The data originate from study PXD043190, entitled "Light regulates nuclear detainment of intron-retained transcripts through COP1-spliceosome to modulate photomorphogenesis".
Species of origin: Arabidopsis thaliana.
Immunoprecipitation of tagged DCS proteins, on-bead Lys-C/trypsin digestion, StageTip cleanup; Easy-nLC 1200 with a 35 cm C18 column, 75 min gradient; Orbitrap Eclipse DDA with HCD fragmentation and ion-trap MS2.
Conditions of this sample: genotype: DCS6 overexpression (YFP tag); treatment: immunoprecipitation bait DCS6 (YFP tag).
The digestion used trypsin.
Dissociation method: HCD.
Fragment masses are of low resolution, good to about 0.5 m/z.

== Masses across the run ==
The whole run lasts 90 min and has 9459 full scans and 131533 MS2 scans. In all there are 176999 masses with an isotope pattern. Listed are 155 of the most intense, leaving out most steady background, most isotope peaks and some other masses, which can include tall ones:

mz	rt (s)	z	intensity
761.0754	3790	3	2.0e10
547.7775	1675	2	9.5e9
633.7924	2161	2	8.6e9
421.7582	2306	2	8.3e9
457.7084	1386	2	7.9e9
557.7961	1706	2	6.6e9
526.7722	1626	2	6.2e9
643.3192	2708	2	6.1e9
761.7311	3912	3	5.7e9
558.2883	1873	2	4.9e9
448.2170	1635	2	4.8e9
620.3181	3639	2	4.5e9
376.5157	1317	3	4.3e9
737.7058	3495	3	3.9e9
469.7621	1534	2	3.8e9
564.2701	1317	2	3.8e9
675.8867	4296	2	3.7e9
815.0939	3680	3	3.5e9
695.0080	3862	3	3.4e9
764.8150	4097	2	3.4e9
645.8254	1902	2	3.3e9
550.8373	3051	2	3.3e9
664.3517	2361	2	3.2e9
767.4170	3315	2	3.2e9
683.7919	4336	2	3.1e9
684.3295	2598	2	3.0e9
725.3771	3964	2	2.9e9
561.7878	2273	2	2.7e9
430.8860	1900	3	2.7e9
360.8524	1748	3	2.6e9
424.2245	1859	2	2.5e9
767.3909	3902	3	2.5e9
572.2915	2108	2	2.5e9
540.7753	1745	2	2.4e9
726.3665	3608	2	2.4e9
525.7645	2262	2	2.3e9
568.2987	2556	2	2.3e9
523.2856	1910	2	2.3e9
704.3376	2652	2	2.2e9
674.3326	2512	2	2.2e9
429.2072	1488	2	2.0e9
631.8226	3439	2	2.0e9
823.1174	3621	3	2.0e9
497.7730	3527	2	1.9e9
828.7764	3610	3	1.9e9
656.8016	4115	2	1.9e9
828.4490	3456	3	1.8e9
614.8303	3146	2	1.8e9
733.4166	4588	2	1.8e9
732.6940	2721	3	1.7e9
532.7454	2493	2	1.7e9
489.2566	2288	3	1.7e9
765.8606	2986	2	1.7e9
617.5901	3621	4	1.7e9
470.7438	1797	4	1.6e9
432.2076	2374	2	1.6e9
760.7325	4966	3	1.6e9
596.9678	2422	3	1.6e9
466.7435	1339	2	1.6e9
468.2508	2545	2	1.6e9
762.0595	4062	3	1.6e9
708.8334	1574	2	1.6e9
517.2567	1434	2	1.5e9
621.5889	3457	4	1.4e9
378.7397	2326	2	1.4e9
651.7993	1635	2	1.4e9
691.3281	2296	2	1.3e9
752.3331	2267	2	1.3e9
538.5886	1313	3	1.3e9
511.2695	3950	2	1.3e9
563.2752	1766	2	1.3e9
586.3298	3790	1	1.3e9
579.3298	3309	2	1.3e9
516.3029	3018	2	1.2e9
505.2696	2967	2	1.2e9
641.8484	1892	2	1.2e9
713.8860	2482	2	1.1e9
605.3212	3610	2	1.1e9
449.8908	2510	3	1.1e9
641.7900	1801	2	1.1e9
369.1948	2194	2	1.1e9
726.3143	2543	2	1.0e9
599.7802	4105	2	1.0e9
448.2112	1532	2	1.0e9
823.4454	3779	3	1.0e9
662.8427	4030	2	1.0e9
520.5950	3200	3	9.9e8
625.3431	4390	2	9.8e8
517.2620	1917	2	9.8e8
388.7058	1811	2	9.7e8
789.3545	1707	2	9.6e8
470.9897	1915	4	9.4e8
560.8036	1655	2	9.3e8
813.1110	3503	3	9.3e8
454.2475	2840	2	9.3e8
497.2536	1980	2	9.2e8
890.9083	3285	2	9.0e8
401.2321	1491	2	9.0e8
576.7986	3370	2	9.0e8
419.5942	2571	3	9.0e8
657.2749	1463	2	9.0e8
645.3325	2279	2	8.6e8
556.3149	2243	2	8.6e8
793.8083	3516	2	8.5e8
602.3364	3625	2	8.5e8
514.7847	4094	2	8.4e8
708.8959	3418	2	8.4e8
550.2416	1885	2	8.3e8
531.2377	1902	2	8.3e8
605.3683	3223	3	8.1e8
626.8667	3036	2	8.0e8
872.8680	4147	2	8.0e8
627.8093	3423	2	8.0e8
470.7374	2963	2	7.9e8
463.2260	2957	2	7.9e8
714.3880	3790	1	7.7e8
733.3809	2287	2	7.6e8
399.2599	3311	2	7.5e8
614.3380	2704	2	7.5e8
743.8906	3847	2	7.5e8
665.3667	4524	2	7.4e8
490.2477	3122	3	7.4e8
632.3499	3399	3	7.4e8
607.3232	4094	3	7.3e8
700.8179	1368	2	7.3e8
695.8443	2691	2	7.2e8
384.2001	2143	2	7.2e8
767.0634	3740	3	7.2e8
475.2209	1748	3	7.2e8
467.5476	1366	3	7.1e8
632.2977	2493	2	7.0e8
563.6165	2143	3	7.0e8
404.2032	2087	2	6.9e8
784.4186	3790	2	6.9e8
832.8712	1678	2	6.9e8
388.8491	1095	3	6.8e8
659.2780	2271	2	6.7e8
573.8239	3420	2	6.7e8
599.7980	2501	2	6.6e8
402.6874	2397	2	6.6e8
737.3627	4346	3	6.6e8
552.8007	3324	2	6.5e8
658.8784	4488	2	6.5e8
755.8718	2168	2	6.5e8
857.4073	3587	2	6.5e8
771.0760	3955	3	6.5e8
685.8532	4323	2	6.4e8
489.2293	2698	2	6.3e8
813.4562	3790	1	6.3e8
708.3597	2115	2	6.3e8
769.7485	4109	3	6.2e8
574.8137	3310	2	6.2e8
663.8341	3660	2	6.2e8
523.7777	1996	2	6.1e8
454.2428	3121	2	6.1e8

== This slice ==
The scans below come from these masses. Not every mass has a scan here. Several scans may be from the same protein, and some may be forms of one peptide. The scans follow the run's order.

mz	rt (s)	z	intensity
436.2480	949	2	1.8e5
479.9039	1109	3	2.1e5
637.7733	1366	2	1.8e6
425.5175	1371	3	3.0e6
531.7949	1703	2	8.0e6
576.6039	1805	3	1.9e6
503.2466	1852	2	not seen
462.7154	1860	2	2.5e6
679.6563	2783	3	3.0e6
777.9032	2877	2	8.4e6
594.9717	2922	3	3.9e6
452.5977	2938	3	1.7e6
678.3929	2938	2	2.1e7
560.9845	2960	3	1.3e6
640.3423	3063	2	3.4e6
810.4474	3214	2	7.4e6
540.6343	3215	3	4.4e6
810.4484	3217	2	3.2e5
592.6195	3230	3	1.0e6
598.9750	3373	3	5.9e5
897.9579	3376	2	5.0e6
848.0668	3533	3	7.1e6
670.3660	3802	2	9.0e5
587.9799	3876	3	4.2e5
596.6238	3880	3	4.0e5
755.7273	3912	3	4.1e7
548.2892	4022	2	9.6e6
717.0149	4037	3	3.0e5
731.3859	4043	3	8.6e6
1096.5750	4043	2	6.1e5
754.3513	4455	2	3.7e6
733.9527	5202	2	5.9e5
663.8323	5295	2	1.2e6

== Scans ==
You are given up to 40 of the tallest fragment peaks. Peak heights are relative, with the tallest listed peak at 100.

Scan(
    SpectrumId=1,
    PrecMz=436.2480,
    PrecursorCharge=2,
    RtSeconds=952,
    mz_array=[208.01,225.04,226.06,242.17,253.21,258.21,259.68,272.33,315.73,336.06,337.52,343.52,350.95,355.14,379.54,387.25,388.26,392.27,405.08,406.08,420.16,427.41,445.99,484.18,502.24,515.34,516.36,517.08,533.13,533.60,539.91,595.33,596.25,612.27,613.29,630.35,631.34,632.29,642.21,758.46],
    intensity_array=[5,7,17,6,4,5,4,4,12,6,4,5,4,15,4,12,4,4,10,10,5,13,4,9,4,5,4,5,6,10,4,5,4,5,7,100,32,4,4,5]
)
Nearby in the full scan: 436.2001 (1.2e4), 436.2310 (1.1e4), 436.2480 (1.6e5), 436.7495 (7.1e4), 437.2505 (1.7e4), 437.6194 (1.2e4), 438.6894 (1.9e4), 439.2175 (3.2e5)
Top hit: LKPQEEK
How sure: fairly confident
From: 26S proteasome regulatory subunit 4 homolog A (RPT2A, Q9SZD4) (or a close relative)
Peak identities: y3 (405.08) | y4 (533.13) | y5 (630.35) | y5++ (315.73) | y6 (758.46) | b2 (242.17) | y3-H2O (387.25) | y4-H2O (515.34) | y5-H2O (612.27) | y5-NH3 (613.29) | prec-H2O++ (427.41) | y5 isotope (631.34)

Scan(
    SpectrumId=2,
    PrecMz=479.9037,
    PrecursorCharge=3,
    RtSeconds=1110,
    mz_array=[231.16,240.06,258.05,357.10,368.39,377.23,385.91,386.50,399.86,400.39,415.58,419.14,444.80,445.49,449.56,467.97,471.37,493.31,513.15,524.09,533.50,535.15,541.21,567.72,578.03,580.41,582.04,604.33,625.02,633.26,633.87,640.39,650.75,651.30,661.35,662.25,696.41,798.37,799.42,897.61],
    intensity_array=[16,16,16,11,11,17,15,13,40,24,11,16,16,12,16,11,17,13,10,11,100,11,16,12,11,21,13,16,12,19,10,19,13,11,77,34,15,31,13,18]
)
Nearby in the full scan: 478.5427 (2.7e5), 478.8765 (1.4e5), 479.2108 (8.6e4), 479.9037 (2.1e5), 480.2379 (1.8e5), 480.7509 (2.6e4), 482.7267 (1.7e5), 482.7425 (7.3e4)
Top hit: NRFDQHVQEKH
How sure: confident
From: Inositol 1,3,4-trisphosphate 5/6-kinase 4 (ITPK4, O80568)
Peak identities: y4 (541.21) | y5 (640.39) | b4 (533.50) | b5 (661.35) | b6 (798.37) | b6++ (399.86) | b7 (897.61) | b7++ (449.56) | b8++ (513.15) | b9++ (578.03) | b5 isotope (662.25) | b6 isotope (799.42)

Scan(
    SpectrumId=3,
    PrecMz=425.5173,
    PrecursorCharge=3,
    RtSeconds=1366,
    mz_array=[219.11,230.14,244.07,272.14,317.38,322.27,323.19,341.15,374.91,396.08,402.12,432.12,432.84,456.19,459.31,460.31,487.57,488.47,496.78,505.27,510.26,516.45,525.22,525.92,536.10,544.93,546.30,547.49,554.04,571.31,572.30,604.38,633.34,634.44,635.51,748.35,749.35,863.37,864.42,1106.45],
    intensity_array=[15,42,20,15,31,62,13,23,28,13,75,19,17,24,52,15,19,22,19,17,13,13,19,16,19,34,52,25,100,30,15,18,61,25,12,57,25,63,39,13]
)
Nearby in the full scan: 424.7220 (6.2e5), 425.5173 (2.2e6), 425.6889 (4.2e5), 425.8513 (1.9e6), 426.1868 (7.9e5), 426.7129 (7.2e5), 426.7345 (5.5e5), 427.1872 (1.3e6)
Top hit: APGGEDDSSHFR
How sure: confident
From: AT3g19120/MVI11_3 (At3g19120, Q9LJL8)
Peak identities: y2 (322.27) | y3 (459.31) | y3++ (230.14) | y4 (546.30) | y5 (633.34) | y5++ (317.38) | y6 (748.35) | y6++ (374.91) | y7 (863.37) | y7++ (432.12) | y8++ (496.78) | y9++ (525.22) | y10 (1106.45) | y10++ (554.04) | y11+++ (402.12) | y9-H2O++ (516.45) | y10-H2O++ (544.93) | y3 isotope (460.31) | y4 isotope (547.49) | y5 isotope (634.44) | y6 isotope (749.35) | y7 isotope (864.42)

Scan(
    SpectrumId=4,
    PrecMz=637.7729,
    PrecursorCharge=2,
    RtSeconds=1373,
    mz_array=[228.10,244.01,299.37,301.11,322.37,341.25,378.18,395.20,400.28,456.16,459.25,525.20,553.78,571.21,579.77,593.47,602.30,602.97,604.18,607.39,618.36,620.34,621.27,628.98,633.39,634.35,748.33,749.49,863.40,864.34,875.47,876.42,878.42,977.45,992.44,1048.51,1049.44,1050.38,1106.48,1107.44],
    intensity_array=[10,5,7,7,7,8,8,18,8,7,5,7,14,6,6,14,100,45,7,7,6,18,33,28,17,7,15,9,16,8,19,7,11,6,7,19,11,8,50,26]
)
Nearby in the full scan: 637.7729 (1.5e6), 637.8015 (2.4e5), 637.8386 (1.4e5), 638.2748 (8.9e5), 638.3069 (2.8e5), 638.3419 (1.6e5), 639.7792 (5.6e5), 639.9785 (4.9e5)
The same neutral mass as scan 3, in a different charge state and at about the same time. Shared peaks include scan 3's y2, y3, y5, y6, y7, y9++, y10 and y10++.
Top hit: APGGEDDSSHFR
How sure: confident
From: AT3g19120/MVI11_3 (At3g19120, Q9LJL8)
Peak identities: y2 (322.37) | y3 (459.25) | y5 (633.39) | y6 (748.33) | y7 (863.40) | y8 (992.44) | y9 (1049.44) | y9++ (525.20) | y10 (1106.48) | y10++ (553.78) | y11++ (602.30) | y11-H2O++ (593.47) | b5-NH3 (395.20) | prec-H2O++ (628.98) | y5 isotope (634.35) | y6 isotope (749.49) | y7 isotope (864.34) | y9 isotope (1050.38) | y10 isotope (1107.44)

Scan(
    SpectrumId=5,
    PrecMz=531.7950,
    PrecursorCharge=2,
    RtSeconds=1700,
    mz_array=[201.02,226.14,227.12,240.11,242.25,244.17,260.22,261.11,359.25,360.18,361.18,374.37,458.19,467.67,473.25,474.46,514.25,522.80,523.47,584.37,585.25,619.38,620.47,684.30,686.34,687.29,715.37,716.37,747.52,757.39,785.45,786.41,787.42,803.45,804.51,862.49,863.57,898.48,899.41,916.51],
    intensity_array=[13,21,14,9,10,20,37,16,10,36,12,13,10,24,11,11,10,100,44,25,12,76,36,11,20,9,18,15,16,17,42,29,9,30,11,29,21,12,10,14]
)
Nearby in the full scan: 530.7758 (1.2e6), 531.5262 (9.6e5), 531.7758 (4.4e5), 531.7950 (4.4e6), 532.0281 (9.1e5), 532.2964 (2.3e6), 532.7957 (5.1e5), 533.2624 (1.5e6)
Top hit: EADKPYVIK
How sure: confident
From: Carotenoid 9,10(9',10')-cleavage dioxygenase 1 (CCD1, O65572)
Peak identities: y2 (260.22) | y3 (359.25) | y5 (619.38) | y6 (747.52) | y6++ (374.37) | y7 (862.49) | b2 (201.02) | b7 (803.45) | b8 (916.51) | y2-H2O (242.25) | b6-H2O (686.34) | b7-H2O (785.45) | b8-H2O (898.48) | prec-H2O++ (522.80) | y5 isotope (620.47) | b7 isotope (804.51)

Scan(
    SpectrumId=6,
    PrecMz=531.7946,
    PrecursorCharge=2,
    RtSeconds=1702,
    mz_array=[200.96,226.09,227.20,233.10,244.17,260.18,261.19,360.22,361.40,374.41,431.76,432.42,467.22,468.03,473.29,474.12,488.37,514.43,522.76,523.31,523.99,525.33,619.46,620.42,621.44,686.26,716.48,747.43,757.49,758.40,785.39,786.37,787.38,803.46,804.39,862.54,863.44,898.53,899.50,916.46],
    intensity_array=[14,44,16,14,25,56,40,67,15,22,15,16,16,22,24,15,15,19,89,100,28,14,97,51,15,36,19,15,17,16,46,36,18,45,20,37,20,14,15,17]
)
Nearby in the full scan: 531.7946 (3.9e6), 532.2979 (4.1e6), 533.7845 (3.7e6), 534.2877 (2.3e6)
The same precursor as scan 5 and at about the same time. Recurring here: scan 5's b2, b7, b8, y2, y5, y6, y6++ and y7.
Top hit: EADKPYVIK
How sure: confident
From: Carotenoid 9,10(9',10')-cleavage dioxygenase 1 (CCD1, O65572)
Peak identities: y2 (260.18) | y5 (619.46) | y6 (747.43) | y6++ (374.41) | y7 (862.54) | y7++ (431.76) | b2 (200.96) | b7 (803.46) | b8 (916.46) | b7-H2O (785.39) | b8-H2O (898.53) | b8-NH3 (899.50) | prec-H2O++ (522.76) | y5 isotope (620.42) | b7 isotope (804.39) | y7 isotope (863.44)

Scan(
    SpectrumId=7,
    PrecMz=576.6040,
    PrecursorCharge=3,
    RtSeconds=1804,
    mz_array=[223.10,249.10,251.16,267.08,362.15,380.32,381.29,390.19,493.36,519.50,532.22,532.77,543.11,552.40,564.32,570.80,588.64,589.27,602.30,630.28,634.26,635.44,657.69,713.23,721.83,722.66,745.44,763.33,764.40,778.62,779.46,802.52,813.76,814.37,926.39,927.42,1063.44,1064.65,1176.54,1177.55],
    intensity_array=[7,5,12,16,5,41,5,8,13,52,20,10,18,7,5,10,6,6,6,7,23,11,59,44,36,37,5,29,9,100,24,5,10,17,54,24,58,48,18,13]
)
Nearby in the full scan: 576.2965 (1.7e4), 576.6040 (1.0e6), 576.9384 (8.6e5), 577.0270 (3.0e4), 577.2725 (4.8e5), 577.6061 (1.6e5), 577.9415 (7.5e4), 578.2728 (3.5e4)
Top hit: TAIEHIHYEDENTR
How sure: confident
From: Cycloartenol synthase (CAS1, P38605)
Peak identities: y3 (390.19) | y5 (634.26) | y6 (763.33) | y7 (926.39) | y8 (1063.44) | y8++ (532.22) | y9 (1176.54) | y9++ (588.64) | y10++ (657.69) | y11++ (721.83) | y12++ (778.62) | y12+++ (519.50) | y13++ (814.37) | y13+++ (543.11) | b5 (552.40) | b7 (802.52) | y6-H2O (745.44) | prec-H2O+++ (570.80) | y5 isotope (635.44) | y6 isotope (764.40) | y7 isotope (927.42) | y9 isotope (1177.55)

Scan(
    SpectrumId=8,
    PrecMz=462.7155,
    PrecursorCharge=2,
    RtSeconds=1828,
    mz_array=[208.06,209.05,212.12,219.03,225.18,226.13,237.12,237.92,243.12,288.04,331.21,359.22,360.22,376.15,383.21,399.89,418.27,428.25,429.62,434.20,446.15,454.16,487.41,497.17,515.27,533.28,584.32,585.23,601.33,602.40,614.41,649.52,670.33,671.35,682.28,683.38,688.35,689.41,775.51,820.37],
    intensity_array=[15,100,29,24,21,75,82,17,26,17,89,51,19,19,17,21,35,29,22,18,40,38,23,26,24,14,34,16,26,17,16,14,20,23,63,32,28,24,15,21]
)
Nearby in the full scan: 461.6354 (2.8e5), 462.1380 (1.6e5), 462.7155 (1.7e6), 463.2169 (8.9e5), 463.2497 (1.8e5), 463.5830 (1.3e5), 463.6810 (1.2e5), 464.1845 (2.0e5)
Top hit: NKPGGFSSM
How sure: confident
From: Coatomer subunit delta (At5g05010, Q93Y22)
Peak identities: y2 (237.12) | y6 (585.23) | y7 (682.28) | b2 (243.12) | b6 (601.33) | b7 (688.35) | b8 (775.51) | b2-H2O (225.18) | b2-NH3 (226.13) | b6-NH3 (584.32) | b7-H2O (670.33) | b7-NH3 (671.35) | y7 isotope (683.38)

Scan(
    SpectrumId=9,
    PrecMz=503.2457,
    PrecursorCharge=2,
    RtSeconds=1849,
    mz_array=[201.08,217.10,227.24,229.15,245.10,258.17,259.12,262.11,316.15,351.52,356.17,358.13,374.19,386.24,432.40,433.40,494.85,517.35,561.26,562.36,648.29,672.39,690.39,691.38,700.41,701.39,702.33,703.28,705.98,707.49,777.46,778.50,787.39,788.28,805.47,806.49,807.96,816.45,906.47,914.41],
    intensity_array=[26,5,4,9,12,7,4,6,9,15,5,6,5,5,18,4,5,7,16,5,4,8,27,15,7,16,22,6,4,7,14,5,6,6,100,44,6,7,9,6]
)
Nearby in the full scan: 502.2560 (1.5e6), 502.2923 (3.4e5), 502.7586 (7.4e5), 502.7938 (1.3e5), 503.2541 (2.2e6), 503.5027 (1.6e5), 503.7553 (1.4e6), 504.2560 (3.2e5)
Top hit: SLDEEGISR
How sure: confident
From: Coatomer subunit delta (At5g05010, Q93Y22)
Peak identities: y2 (262.11) | y4 (432.40) | y5 (561.26) | y6 (690.39) | y7 (805.47) | b2 (201.08) | b3 (316.15) | y2-NH3 (245.10) | y3-NH3 (358.13) | y6-H2O (672.39) | y7-H2O (787.39) | y4 isotope (433.40) | y5 isotope (562.36) | y6 isotope (691.38) | y7 isotope (806.49)

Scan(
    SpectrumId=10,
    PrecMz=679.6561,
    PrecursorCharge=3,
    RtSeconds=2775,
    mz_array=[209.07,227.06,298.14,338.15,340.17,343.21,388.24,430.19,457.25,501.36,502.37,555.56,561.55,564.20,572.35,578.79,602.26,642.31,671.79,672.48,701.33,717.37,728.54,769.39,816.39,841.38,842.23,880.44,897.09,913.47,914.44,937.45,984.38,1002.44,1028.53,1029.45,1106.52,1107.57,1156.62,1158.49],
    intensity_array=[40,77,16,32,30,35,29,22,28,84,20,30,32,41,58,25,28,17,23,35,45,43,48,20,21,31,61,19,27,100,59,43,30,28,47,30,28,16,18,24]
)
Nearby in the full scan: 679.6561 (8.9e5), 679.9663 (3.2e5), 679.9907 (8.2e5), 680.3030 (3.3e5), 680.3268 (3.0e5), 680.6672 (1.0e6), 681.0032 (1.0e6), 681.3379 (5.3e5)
Top hit: EPEPEIWKDPDEAGTPAR
How sure: confident
From: AT3g19120/MVI11_3 (At3g19120, Q9LJL8)
Peak identities: y3 (343.21) | y5 (501.36) | y6 (572.35) | y7 (701.33) | y8 (816.39) | y9 (913.47) | y9++ (457.25) | y10 (1028.53) | y11 (1156.62) | y11++ (578.79) | y12++ (671.79) | y13++ (728.54) | y15++ (841.38) | y15+++ (561.55) | b2 (227.06) | b2-H2O (209.07) | b3-H2O (338.15) | b9-H2O (1106.52) | b10-H2O++ (602.26) | y5 isotope (502.37) | y9 isotope (914.44) | y10 isotope (1029.45) | b9-H2O isotope (1107.57)

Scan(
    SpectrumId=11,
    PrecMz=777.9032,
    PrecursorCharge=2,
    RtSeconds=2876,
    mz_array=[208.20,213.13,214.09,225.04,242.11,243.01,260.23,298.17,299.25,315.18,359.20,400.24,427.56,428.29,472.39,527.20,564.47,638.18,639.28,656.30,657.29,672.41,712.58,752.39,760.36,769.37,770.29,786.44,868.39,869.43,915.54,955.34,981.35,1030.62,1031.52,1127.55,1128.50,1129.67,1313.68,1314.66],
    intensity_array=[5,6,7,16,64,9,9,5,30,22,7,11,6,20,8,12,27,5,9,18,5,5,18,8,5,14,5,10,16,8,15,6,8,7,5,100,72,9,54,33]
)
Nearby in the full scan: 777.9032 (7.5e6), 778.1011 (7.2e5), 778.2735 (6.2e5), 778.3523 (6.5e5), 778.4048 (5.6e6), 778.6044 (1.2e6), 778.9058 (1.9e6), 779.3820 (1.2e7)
Top hit: IQGEPDENAEIVLK
How sure: confident
From: Caffeoylshikimate esterase (CSE, Q9C942)
Peak identities: y2 (260.23) | y3 (359.20) | y4 (472.39) | y6 (672.41) | y7 (786.44) | y8 (915.54) | y9 (1030.62) | y10 (1127.55) | y10++ (564.47) | y12 (1313.68) | b2 (242.11) | b3 (299.25) | b4 (428.29) | b7 (769.37) | y13-H2O++ (712.58) | b2-NH3 (225.04) | b7-NH3 (752.39) | a2 (214.09) | a4 (400.24) | b7 isotope (770.29) | y9 isotope (1031.52) | y10 isotope (1128.50) | y12 isotope (1314.66)

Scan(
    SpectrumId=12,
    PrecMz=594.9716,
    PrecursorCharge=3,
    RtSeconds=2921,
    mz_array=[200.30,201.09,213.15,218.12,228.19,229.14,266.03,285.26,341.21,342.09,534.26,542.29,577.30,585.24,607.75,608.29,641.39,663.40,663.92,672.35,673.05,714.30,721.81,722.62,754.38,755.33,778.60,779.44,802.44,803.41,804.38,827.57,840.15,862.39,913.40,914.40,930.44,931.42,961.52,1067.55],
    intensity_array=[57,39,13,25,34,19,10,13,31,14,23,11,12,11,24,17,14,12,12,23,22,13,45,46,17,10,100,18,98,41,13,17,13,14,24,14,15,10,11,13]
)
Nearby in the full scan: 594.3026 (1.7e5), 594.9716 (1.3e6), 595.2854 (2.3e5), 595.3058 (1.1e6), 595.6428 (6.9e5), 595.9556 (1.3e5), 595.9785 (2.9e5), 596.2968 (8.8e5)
Top hit: NLLVEFHQPQTEEAK
How sure: confident
From: NADPH-dependent thioredoxin reductase 3 (NTRC, O22229)
Peak identities: y2 (218.12) | y5 (577.30) | y7 (802.44) | y8 (930.44) | y9 (1067.55) | y9++ (534.26) | y10++ (607.75) | y11++ (672.35) | y12++ (721.81) | y13++ (778.60) | b2 (228.19) | b3 (341.21) | y8-NH3 (913.40) | y11-H2O++ (663.40) | y7 isotope (803.41) | y8-NH3 isotope (914.40) | y8 isotope (931.42)

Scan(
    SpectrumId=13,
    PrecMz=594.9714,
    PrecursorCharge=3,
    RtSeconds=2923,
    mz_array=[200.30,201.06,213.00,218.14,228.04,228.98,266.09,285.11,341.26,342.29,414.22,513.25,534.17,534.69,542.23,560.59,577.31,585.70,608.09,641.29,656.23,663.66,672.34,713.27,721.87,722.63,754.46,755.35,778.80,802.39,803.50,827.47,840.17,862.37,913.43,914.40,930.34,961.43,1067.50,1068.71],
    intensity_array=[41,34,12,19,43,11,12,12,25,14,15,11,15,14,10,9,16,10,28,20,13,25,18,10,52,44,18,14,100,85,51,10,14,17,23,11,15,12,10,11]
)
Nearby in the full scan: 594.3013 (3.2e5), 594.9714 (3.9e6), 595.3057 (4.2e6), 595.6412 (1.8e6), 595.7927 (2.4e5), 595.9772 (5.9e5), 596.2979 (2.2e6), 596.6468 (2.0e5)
Same precursor as scan 12 and at about the same time. Recurring here: that scan's y7, y8, y9, y9++, y10++, y11++, y12++ and y13++.
Top hit: NLLVEFHQPQTEEAK
How sure: confident
From: NADPH-dependent thioredoxin reductase 3 (NTRC, O22229)
Peak identities: y2 (218.14) | y5 (577.31) | y7 (802.39) | y8 (930.34) | y9 (1067.50) | y9++ (534.17) | y10++ (608.09) | y11++ (672.34) | y12++ (721.87) | y13++ (778.80) | b2 (228.04) | b3 (341.26) | y8-NH3 (913.43) | y7 isotope (803.50) | y8-NH3 isotope (914.40)

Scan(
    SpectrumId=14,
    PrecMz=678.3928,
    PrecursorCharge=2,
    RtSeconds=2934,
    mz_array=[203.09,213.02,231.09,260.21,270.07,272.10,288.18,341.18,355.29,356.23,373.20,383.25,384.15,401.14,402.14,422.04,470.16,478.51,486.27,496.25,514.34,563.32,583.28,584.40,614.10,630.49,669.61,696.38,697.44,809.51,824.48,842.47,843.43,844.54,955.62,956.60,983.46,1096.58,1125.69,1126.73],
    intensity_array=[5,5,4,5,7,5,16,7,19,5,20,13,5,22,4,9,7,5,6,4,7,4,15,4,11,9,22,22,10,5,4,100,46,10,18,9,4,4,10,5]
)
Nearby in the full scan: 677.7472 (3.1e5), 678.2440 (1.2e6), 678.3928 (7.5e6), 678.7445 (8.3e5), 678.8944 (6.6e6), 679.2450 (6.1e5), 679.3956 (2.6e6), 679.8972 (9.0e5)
Top hit: ETGLIPDKEILK
How sure: confident
From: S-adenosylmethionine synthase 1 (SAM1, P23686)
Peak identities: y5 (630.49) | y7 (842.47) | y7++ (422.04) | y8 (955.62) | y8++ (478.51) | y10 (1125.69) | y10++ (563.32) | y11++ (614.10) | b2 (231.09) | b3 (288.18) | b4 (401.14) | b5 (514.34) | b9 (983.46) | b10 (1096.58) | y3-H2O (355.29) | y7-H2O (824.48) | b2-H2O (213.02) | b3-H2O (270.07) | b4-H2O (383.25) | b5-H2O (496.25) | a2 (203.09) | a5 (486.27) | a6 (583.28) | y3 or a4 (373.20) | prec-H2O++ (669.61) | b4 isotope (402.14) | y7 isotope (843.43) | y8 isotope (956.60) | y10 isotope (1126.73)

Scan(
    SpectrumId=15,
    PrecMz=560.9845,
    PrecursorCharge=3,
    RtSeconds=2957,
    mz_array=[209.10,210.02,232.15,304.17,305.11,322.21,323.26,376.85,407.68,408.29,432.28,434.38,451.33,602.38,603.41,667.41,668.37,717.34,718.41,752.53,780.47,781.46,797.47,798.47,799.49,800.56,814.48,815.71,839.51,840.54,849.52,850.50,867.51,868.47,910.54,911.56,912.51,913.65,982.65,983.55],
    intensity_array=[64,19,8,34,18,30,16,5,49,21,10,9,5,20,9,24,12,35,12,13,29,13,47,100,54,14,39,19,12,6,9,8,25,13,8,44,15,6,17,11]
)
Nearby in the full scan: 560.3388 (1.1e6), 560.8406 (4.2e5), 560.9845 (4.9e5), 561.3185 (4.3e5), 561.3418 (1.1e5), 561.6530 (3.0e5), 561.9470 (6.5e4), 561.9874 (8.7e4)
Top hit: IRPVGSGLSPN(deam)GIGLSR
How sure: fairly confident
From: L-galactono-1,4-lactone dehydrogenase, mitochondrial (GLDH, Q9SU56)
Peak identities: y4 (432.28) | y6 (602.38) | y7 (717.34) | y8 (814.48) | y8++ (407.68) | y9++ (451.33) | b7 (667.41) | b8 (780.47) | b9 (867.51) | b9++ (434.38) | y8-NH3 (797.47) | b9-H2O (849.52) | y6 isotope (603.41) | b7 isotope (668.37) | y7 isotope (718.41) | b8 isotope (781.46) | b9 isotope (868.47)

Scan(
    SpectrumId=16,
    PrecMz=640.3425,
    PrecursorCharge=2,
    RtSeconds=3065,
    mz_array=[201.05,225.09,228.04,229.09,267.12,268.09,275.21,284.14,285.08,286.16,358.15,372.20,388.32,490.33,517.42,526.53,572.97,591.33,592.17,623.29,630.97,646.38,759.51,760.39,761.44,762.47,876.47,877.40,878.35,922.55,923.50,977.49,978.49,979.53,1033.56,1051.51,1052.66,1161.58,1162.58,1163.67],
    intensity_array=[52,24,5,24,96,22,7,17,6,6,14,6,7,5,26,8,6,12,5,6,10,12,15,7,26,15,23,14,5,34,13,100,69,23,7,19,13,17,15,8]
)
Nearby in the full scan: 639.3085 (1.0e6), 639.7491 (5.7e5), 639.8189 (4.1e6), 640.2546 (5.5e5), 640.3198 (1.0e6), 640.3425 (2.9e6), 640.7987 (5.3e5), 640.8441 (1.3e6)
Top hit: DLEYIEELKK
How sure: confident
From: L-galactono-1,4-lactone dehydrogenase, mitochondrial (GLDH, Q9SU56)
Peak identities: y2 (275.21) | y3 (388.32) | y4 (517.42) | y5 (646.38) | y6 (759.51) | y7 (922.55) | y8 (1051.51) | y8++ (526.53) | b2 (229.09) | b3 (358.15) | y8-H2O (1033.56) | a2 (201.05) | a8 (977.49) | y6 isotope (760.39) | y7 isotope (923.50) | y8 isotope (1052.66)

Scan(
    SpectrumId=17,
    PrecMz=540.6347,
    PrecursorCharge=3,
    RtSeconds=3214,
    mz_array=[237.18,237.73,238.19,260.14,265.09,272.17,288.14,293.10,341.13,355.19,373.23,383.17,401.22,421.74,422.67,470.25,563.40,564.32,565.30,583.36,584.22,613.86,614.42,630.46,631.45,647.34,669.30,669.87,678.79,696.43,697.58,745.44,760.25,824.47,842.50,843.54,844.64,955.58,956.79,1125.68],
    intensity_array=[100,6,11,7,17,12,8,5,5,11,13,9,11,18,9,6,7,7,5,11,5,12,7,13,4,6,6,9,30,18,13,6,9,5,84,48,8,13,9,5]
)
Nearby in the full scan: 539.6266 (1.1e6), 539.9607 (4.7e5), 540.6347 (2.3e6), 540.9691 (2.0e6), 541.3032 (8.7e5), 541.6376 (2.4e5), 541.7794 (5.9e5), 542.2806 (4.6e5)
Against scan 14, the neutral mass is about 264.11 Da heavier. Shared peaks include that scan's y5, y7, y7++, y8, y10, y10++ and y11++.
Top hit: TYETGLIPDKEILK
How sure: confident
From: S-adenosylmethionine synthase 1 (SAM1, P23686)
Peak identities: y2 (260.14) | y3 (373.23) | y5 (630.46) | y6 (745.44) | y7 (842.50) | y7++ (421.74) | y8 (955.58) | y10 (1125.68) | y10++ (563.40) | y11++ (613.86) | y12++ (678.79) | y13++ (760.25) | b2 (265.09) | y3-H2O (355.19) | y7-H2O (824.47) | y12-H2O++ (669.30) | b6-H2O (647.34) | a2 (237.18) | y5 isotope (631.45) | y7 isotope (843.54)

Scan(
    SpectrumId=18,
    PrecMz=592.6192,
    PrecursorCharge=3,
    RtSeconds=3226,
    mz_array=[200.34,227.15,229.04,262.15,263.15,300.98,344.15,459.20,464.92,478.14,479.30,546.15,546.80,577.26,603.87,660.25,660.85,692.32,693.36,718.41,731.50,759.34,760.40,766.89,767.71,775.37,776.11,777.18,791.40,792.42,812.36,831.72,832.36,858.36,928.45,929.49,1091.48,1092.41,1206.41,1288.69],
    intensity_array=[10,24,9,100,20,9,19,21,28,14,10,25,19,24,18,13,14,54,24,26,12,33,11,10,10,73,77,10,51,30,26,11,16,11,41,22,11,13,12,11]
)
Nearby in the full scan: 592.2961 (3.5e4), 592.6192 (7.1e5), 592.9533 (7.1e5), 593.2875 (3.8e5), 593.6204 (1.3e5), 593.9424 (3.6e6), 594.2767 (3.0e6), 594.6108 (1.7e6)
Top hit: LIDDLDYHVDVTDSR
How sure: confident
From: Syntaxin-51 (SYP51, Q9SA23)
Peak identities: y2 (262.15) | y4 (478.14) | y5 (577.26) | y6 (692.32) | y7 (791.40) | y8 (928.45) | y8++ (464.92) | y9 (1091.48) | y9++ (546.15) | y10 (1206.41) | y10++ (603.87) | y11++ (660.25) | y13++ (775.37) | y14++ (832.36) | b2 (227.15) | y6 isotope (693.36) | y7 isotope (792.42) | y8 isotope (929.49)

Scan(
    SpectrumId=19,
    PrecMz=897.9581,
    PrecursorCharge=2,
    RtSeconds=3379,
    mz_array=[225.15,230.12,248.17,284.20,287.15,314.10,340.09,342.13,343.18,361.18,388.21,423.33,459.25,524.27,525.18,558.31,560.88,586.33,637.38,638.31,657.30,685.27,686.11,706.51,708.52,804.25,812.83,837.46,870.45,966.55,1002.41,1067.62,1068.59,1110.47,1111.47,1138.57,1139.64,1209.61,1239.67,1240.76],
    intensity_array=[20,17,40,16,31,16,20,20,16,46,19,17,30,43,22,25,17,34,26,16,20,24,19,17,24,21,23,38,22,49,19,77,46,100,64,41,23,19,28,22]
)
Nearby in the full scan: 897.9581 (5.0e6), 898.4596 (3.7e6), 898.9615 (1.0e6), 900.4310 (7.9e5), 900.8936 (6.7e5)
Top hit: AVVGGGDTATEEALYLTK
How sure: confident
From: NADPH-dependent thioredoxin reductase 3 (NTRC, O22229)
Peak identities: y2 (248.17) | y3 (361.18) | y4 (524.27) | y5 (637.38) | y6 (708.52) | y7 (837.46) | y8 (966.55) | y9 (1067.62) | y10 (1138.57) | y11 (1239.67) | y13++ (706.51) | y16++ (812.83) | b8 (657.30) | y2-H2O (230.12) | y10-H2O++ (560.88) | b6-H2O (423.33) | y9 isotope (1068.59) | y10 isotope (1139.64) | y11 isotope (1240.76)

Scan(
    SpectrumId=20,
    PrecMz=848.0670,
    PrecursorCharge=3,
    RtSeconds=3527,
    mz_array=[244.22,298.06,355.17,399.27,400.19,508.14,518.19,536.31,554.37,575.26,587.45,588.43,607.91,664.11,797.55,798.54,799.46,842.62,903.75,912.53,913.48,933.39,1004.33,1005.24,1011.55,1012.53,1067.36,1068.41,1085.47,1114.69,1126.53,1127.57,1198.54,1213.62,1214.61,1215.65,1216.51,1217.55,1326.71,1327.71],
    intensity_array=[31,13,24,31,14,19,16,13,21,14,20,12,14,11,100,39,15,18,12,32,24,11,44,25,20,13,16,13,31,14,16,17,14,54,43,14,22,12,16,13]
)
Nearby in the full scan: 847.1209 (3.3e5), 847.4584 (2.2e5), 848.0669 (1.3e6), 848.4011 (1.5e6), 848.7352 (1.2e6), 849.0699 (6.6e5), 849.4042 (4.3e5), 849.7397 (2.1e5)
Top hit: SGGGGGYGSGSGFGMISDVDPINTKPK
How sure: fairly confident
From: Coatomer subunit delta (At5g05010, Q93Y22)
Peak identities: y2 (244.22) | y5 (587.45) | y7 (797.55) | y7++ (399.27) | y8 (912.53) | y9 (1011.55) | y10 (1126.53) | y11 (1213.62) | y12 (1326.71) | y17++ (903.75) | y20++ (1004.33) | b7 (536.31) | b15 (1216.51) | b26++ (1198.54) | b5-H2O (298.06) | b6-H2O (355.17) | b7-H2O (518.19) | b8-H2O (575.26) | b14 or y21++ (1085.47) | y7 isotope (798.54) | y8 isotope (913.48) | y9 isotope (1012.53) | y11 isotope (1214.61) | b15 isotope (1217.55) | y12 isotope (1327.71)

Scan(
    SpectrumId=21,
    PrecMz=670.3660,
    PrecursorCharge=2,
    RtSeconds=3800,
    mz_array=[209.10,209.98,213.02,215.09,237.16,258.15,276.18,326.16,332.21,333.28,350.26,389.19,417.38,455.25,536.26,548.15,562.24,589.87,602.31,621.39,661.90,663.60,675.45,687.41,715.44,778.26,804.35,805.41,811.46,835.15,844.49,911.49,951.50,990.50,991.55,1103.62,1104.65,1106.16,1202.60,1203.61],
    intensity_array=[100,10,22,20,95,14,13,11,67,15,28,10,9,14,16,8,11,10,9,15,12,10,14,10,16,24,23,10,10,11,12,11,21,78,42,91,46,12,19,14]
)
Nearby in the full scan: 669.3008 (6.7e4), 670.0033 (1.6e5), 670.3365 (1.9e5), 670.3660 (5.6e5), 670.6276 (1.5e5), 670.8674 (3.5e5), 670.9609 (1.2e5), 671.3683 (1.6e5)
Top hit: HVLPDLEFLEK
How sure: confident
From: Protein SUPPRESSOR OF QUENCHING 1, chloroplastic (SOQ1, Q8VZ10)
Peak identities: y2 (276.18) | y3 (389.19) | y4 (536.26) | y8 (990.50) | y9 (1103.62) | y10 (1202.60) | y10++ (602.31) | b2 (237.16) | b3 (350.26) | b5 (562.24) | b6 (675.45) | b7 (804.35) | b8 (951.50) | y2-H2O (258.15) | b3-H2O (332.21) | a2 (209.10) | b7 isotope (805.41) | y8 isotope (991.55) | y9 isotope (1104.65) | y10 isotope (1203.61)

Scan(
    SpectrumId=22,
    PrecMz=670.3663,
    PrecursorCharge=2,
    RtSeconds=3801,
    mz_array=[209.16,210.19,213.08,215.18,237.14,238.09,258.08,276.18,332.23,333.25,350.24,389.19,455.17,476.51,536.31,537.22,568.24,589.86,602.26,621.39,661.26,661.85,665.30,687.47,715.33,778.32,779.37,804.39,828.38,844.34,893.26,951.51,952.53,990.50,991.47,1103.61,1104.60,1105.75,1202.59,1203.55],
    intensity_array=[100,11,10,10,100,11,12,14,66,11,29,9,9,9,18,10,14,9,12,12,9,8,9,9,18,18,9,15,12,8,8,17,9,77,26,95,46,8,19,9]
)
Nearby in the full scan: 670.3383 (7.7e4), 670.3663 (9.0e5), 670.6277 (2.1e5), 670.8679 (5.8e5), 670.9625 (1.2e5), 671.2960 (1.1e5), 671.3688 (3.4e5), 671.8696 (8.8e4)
The same precursor as scan 21 and at about the same time. The peaks in common include that scan's b7, b8, y2, y3, y4, y8, y9 and y10.
Top hit: HVLPDLEFLEK
How sure: confident
From: Protein SUPPRESSOR OF QUENCHING 1, chloroplastic (SOQ1, Q8VZ10)
Peak identities: y2 (276.18) | y3 (389.19) | y4 (536.31) | y5 (665.30) | y6 (778.32) | y8 (990.50) | y9 (1103.61) | y10 (1202.59) | b2 (237.14) | b3 (350.24) | b7 (804.39) | b8 (951.51) | y2-H2O (258.08) | b3-H2O (332.23) | a2 (209.16) | prec-H2O++ (661.26) | y6 isotope (779.37) | b8 isotope (952.53) | y8 isotope (991.47) | y9 isotope (1104.60) | y10 isotope (1203.55)

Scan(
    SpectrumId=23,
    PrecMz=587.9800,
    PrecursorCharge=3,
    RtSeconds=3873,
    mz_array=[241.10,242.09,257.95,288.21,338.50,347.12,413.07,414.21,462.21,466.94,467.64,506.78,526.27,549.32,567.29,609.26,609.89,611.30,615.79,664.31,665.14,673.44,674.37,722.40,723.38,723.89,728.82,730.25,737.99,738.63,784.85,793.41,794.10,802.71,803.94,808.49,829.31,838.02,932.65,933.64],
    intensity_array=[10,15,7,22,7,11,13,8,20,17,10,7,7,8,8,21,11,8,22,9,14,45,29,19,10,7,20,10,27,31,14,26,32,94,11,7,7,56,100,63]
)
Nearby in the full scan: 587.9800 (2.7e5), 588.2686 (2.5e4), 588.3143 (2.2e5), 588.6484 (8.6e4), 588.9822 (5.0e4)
Top hit: SAEEN(deam)GLKPILFDSLK
How sure: fairly confident
From: Inositol 1,3,4-trisphosphate 5/6-kinase 4 (ITPK4, O80568)
Peak identities: y3 (347.12) | y4 (462.21) | y5 (609.26) | y6 (722.40) | y8 (932.65) | y8++ (466.94) | y11++ (615.79) | y12++ (673.44) | y13++ (737.99) | y14++ (802.71) | y15++ (838.02) | b3 (288.21) | b15++ (808.49) | y2-H2O (242.09) | y14-H2O++ (793.41) | y6 isotope (723.38) | y8 isotope (933.64)

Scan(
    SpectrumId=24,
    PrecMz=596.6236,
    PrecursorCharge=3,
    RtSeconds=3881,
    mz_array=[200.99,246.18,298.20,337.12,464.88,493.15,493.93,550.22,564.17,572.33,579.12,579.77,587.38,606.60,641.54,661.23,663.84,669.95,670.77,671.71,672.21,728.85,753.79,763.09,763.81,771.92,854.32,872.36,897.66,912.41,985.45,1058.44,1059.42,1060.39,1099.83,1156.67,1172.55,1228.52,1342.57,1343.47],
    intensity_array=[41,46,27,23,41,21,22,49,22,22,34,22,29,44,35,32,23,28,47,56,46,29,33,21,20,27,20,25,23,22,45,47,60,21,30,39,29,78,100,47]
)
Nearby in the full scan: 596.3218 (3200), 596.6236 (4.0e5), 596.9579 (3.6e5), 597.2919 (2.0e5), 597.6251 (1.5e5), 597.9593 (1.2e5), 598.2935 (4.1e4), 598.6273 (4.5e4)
Top hit: DAGPSMIRDDIGNISIN
How sure: leaning
From: Protein SUPPRESSOR OF QUENCHING 1, chloroplastic (SOQ1, Q8VZ10), if the peptide is right
Peak identities: y2 (246.18) | b10 (1058.44) | b12 (1228.52) | b13 (1342.57) | b13++ (671.71) | b14++ (728.85) | b15++ (771.92) | b15-H2O++ (763.09) | y14-H2O++ or b15-NH3++ (763.81) | b13 isotope (1343.47)

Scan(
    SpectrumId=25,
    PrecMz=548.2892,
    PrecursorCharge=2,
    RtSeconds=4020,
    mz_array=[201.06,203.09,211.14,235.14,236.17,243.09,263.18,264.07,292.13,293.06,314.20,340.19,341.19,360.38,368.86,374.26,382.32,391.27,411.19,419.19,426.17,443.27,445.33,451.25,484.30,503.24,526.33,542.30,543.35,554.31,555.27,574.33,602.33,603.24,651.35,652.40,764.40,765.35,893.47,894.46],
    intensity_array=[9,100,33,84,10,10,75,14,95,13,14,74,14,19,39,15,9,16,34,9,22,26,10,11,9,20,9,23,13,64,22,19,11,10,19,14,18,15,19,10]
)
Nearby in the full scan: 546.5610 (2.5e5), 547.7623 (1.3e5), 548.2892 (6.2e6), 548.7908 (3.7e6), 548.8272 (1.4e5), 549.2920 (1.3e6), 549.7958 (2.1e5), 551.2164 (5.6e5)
Top hit: YVYQPIEAL
How sure: confident
From: Coatomer subunit delta (At5g05010, Q93Y22)
Peak identities: y2 (203.09) | y4 (445.33) | y5 (542.30) | b2 (263.18) | b3 (426.17) | b4 (554.31) | b5 (651.35) | b6 (764.40) | b7 (893.47) | y3-H2O (314.20) | a2 (235.14) | a4 (526.33) | b4 isotope (555.27) | b7 isotope (894.46)

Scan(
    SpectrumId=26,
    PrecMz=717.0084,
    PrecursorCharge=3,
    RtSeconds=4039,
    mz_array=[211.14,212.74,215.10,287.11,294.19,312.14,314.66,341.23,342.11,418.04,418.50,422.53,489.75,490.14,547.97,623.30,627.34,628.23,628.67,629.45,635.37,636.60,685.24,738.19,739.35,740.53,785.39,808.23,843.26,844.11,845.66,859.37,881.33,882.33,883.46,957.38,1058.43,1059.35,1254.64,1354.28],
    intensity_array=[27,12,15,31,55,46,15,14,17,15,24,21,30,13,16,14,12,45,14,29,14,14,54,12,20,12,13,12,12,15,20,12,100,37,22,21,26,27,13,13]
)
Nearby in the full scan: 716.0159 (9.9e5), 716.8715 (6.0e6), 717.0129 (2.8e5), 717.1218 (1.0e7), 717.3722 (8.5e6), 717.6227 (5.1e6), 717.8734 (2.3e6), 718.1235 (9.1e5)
Top hit: DGIM(ox)HDPVPITISEPIMMH
How sure: confident
From: Carotenoid 9,10(9',10')-cleavage dioxygenase 1 (CCD1, O65572)
Peak identities: y2 (287.11) | y3 (418.04) | y5 (628.23) | y5++ (314.66) | y8 (957.38) | y9 (1058.43) | y15++ (859.37) | b6 (685.24) | b8 (881.33) | b9++ (489.75) | y6-H2O (739.35) | b8 isotope (882.33)

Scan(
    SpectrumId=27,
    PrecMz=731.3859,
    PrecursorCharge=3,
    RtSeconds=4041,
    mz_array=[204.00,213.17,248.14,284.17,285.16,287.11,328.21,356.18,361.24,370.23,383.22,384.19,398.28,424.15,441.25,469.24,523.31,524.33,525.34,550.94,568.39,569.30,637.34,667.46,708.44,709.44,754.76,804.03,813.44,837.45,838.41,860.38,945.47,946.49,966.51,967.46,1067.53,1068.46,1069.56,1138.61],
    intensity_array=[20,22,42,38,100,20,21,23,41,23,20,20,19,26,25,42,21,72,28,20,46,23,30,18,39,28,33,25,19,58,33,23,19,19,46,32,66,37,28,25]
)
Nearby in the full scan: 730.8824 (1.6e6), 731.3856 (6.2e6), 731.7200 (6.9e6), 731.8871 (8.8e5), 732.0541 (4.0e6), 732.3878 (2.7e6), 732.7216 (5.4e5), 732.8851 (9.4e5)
Compared with scan 19, the neutral mass is about 397.23 Da heavier. Recurring here: that scan's y3, y4, y5, y6, y7, y8, y9 and y10.
Top hit: GQVLAVVGGGDTATEEALYLTK
How sure: confident
From: NADPH-dependent thioredoxin reductase 3 (NTRC, O22229)
Peak identities: y2 (248.14) | y3 (361.24) | y4 (524.33) | y5 (637.34) | y6 (708.44) | y7 (837.45) | y8 (966.51) | y9 (1067.53) | y10 (1138.61) | b3 (285.16) | b4 (398.28) | b5 (469.24) | b6 (568.39) | b7 (667.46) | y16-H2O++ (804.03) | y19-H2O++ (945.47) | a4 (370.23) | a5 (441.25) | y4 isotope (525.34) | b6 isotope (569.30) | y8 isotope (967.46) | y9 isotope (1068.46)

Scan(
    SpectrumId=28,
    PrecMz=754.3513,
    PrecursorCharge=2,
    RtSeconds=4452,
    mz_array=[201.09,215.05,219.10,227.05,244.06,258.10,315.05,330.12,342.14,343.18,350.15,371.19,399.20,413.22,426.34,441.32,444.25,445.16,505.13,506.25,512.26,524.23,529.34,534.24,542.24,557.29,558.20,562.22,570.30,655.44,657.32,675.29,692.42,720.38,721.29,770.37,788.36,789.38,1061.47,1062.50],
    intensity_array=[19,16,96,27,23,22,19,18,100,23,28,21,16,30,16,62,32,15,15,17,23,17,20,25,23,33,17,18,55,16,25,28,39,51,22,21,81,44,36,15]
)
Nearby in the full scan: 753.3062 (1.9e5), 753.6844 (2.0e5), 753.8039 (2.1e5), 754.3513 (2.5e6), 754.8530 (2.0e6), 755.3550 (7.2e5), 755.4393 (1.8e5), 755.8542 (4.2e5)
Top hit: WGAELYPEDVESL
How sure: confident
From: NADPH-dependent thioredoxin reductase 3 (NTRC, O22229)
Peak identities: y2 (219.10) | y5 (562.22) | y7 (788.36) | b2 (244.06) | b3 (315.05) | b4 (444.25) | b5 (557.29) | b6 (720.38) | b9 (1061.47) | y2-H2O (201.09) | y3-H2O (330.12) | y7-H2O (770.37) | b2-NH3 (227.05) | a5 (529.34) | b6 isotope (721.29) | y7 isotope (789.38) | b9 isotope (1062.50)

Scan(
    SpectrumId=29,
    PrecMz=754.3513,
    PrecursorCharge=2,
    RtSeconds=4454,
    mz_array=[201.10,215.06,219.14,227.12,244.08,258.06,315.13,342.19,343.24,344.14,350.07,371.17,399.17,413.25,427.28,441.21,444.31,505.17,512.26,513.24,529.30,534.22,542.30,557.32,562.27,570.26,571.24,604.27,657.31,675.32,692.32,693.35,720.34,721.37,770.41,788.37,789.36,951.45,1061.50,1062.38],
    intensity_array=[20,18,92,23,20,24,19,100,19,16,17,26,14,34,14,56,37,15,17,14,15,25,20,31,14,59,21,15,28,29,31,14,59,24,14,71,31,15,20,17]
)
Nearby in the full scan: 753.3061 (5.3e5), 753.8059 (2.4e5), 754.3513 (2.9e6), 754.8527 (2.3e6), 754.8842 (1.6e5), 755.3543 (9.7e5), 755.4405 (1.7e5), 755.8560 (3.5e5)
The same precursor as scan 28 and at about the same time. Shared peaks include that scan's b3, b4, b5, b6, b9, y2, y5 and y7.
Top hit: WGAELYPEDVESL
How sure: confident
From: NADPH-dependent thioredoxin reductase 3 (NTRC, O22229)
Peak identities: y2 (219.14) | y5 (562.27) | y7 (788.37) | y8 (951.45) | b2 (244.08) | b3 (315.13) | b4 (444.31) | b5 (557.32) | b6 (720.34) | b9 (1061.50) | y2-H2O (201.10) | y7-H2O (770.41) | b2-NH3 (227.12) | a5 (529.30) | b6 isotope (721.37) | y7 isotope (789.36) | b9 isotope (1062.38)

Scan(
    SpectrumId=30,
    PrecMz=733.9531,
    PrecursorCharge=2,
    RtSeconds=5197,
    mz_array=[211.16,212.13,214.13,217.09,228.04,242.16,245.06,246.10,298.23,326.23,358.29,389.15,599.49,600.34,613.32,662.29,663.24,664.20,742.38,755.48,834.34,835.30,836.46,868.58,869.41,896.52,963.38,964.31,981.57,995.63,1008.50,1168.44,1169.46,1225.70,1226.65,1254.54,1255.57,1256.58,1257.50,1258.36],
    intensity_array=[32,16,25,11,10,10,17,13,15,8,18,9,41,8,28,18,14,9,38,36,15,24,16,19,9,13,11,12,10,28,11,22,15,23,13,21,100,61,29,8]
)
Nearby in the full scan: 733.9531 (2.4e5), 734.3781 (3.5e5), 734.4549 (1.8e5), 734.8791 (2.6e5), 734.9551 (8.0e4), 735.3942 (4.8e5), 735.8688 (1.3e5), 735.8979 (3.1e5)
Top hit: QLPFLLGVPILEK
How sure: confident
From: DUF676 domain-containing protein (At1g29120, A0A384LQC8)
Peak identities: y3 (389.15) | y7 (755.48) | y9 (981.57) | y11 (1225.70) | b2 (242.16) | a2 (214.13) | y5 or b5 (599.49) | y8 or b8 (868.58) | y11 isotope (1226.65)

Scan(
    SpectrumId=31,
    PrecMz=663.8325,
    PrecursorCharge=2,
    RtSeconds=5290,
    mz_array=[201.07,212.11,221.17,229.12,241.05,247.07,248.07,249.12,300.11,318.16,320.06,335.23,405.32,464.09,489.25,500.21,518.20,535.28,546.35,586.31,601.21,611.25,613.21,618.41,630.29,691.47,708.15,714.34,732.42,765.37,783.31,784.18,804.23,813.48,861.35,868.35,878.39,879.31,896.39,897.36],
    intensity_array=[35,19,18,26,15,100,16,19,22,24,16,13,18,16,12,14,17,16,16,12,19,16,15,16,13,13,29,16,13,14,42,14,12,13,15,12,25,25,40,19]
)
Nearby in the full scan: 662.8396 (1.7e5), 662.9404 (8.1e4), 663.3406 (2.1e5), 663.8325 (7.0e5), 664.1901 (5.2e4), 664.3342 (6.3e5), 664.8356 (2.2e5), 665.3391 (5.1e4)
Top hit: FTSQFGDLIADL
How sure: confident
From: T-complex protein 1 subunit gamma (CCT3, Q84WV1)
Peak identities: y2 (247.07) | b2 (249.12) | b4 (464.09) | b5 (611.25) | b7 (783.31) | b8 (896.39) | y2-H2O (229.12) | y3-H2O (300.11) | b7-H2O (765.37) | b8-H2O (878.39) | a2 (221.17) | y3 or b3-H2O (318.16) | b7 isotope (784.18) | b8 isotope (897.36)

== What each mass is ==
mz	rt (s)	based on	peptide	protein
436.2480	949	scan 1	LKPQEEK	RPT2A (or a close relative)
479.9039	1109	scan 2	NRFDQHVQEKH	ITPK4
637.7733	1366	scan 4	APGGEDDSSHFR	AT3g19120/MVI11_3 (Q9LJL8)
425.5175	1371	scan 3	APGGEDDSSHFR	AT3g19120/MVI11_3 (Q9LJL8)
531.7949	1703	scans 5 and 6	EADKPYVIK	CCD1
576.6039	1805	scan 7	TAIEHIHYEDENTR	CAS1
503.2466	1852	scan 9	SLDEEGISR	At5g05010
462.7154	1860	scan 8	NKPGGFSSM	At5g05010
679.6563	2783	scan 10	EPEPEIWKDPDEAGTPAR	AT3g19120/MVI11_3 (Q9LJL8)
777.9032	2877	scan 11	IQGEPDENAEIVLK	CSE
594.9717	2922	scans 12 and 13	NLLVEFHQPQTEEAK	NTRC
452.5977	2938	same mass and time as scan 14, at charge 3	ETGLIPDKEILK	SAM1
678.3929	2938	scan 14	ETGLIPDKEILK	SAM1
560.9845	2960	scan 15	IRPVGSGLSPN(deam)GIGLSR	GLDH
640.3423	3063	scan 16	DLEYIEELKK	GLDH
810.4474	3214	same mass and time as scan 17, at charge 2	TYETGLIPDKEILK	SAM1
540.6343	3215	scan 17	TYETGLIPDKEILK	SAM1
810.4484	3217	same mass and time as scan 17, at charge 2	TYETGLIPDKEILK	SAM1
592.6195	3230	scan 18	LIDDLDYHVDVTDSR	SYP51
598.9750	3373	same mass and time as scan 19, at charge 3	AVVGGGDTATEEALYLTK	NTRC
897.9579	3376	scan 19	AVVGGGDTATEEALYLTK	NTRC
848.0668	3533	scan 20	SGGGGGYGSGSGFGMISDVDPINTKPK	At5g05010
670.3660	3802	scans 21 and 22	HVLPDLEFLEK	SOQ1
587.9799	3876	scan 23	SAEEN(deam)GLKPILFDSLK	ITPK4
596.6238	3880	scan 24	DAGPSMIRDDIGNISIN (uncertain)	SOQ1, if the peptide is right
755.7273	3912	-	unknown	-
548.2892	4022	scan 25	YVYQPIEAL	At5g05010
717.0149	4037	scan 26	DGIM(ox)HDPVPITISEPIMMH	CCD1
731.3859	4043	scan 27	GQVLAVVGGGDTATEEALYLTK	NTRC
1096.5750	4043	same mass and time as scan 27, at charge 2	GQVLAVVGGGDTATEEALYLTK	NTRC
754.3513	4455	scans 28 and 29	WGAELYPEDVESL	NTRC
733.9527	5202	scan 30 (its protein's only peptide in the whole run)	QLPFLLGVPILEK	DUF676 domain-containing protein (A0A384LQC8) (rests on one peptide)
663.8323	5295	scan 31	FTSQFGDLIADL	CCT3

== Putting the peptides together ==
- Scans 2 and 23: 2 peptides of Inositol 1,3,4-trisphosphate 5/6-kinase 4 (ITPK4, O80568). These scans cover residues 385-400 and 478-488 of its 488 residues.
- Scans 3, 4 and 10: 2 peptides of AT3g19120/MVI11_3 (At3g19120, Q9LJL8). These scans cover residues 275-286 and 399-416 of its 446 residues.
- Scans 5, 6 and 26: 2 peptides of Carotenoid 9,10(9',10')-cleavage dioxygenase 1 (CCD1, O65572). These scans cover residues 188-196 and 252-270 of its 538 residues.
- Scans 8, 9, 20 and 25: 4 peptides of Coatomer subunit delta (At5g05010, Q93Y22). These scans cover residues 56-64, 96-104, 174-182 and 201-227 of its 527 residues.
- Scans 12, 13, 19, 27, 28 and 29: 4 peptides of NADPH-dependent thioredoxin reductase 3 (NTRC, O22229). These scans cover residues 157-169, 229-250 and 395-409 of its 529 residues.
- Scans 14 and 17: 2 peptides of S-adenosylmethionine synthase 1 (SAM1, P23686). These scans cover residues 322-335 of its 393 residues.
- Scans 15 and 16: 2 peptides of L-galactono-1,4-lactone dehydrogenase, mitochondrial (GLDH, Q9SU56). These scans cover residues 149-165 and 463-472 of its 610 residues.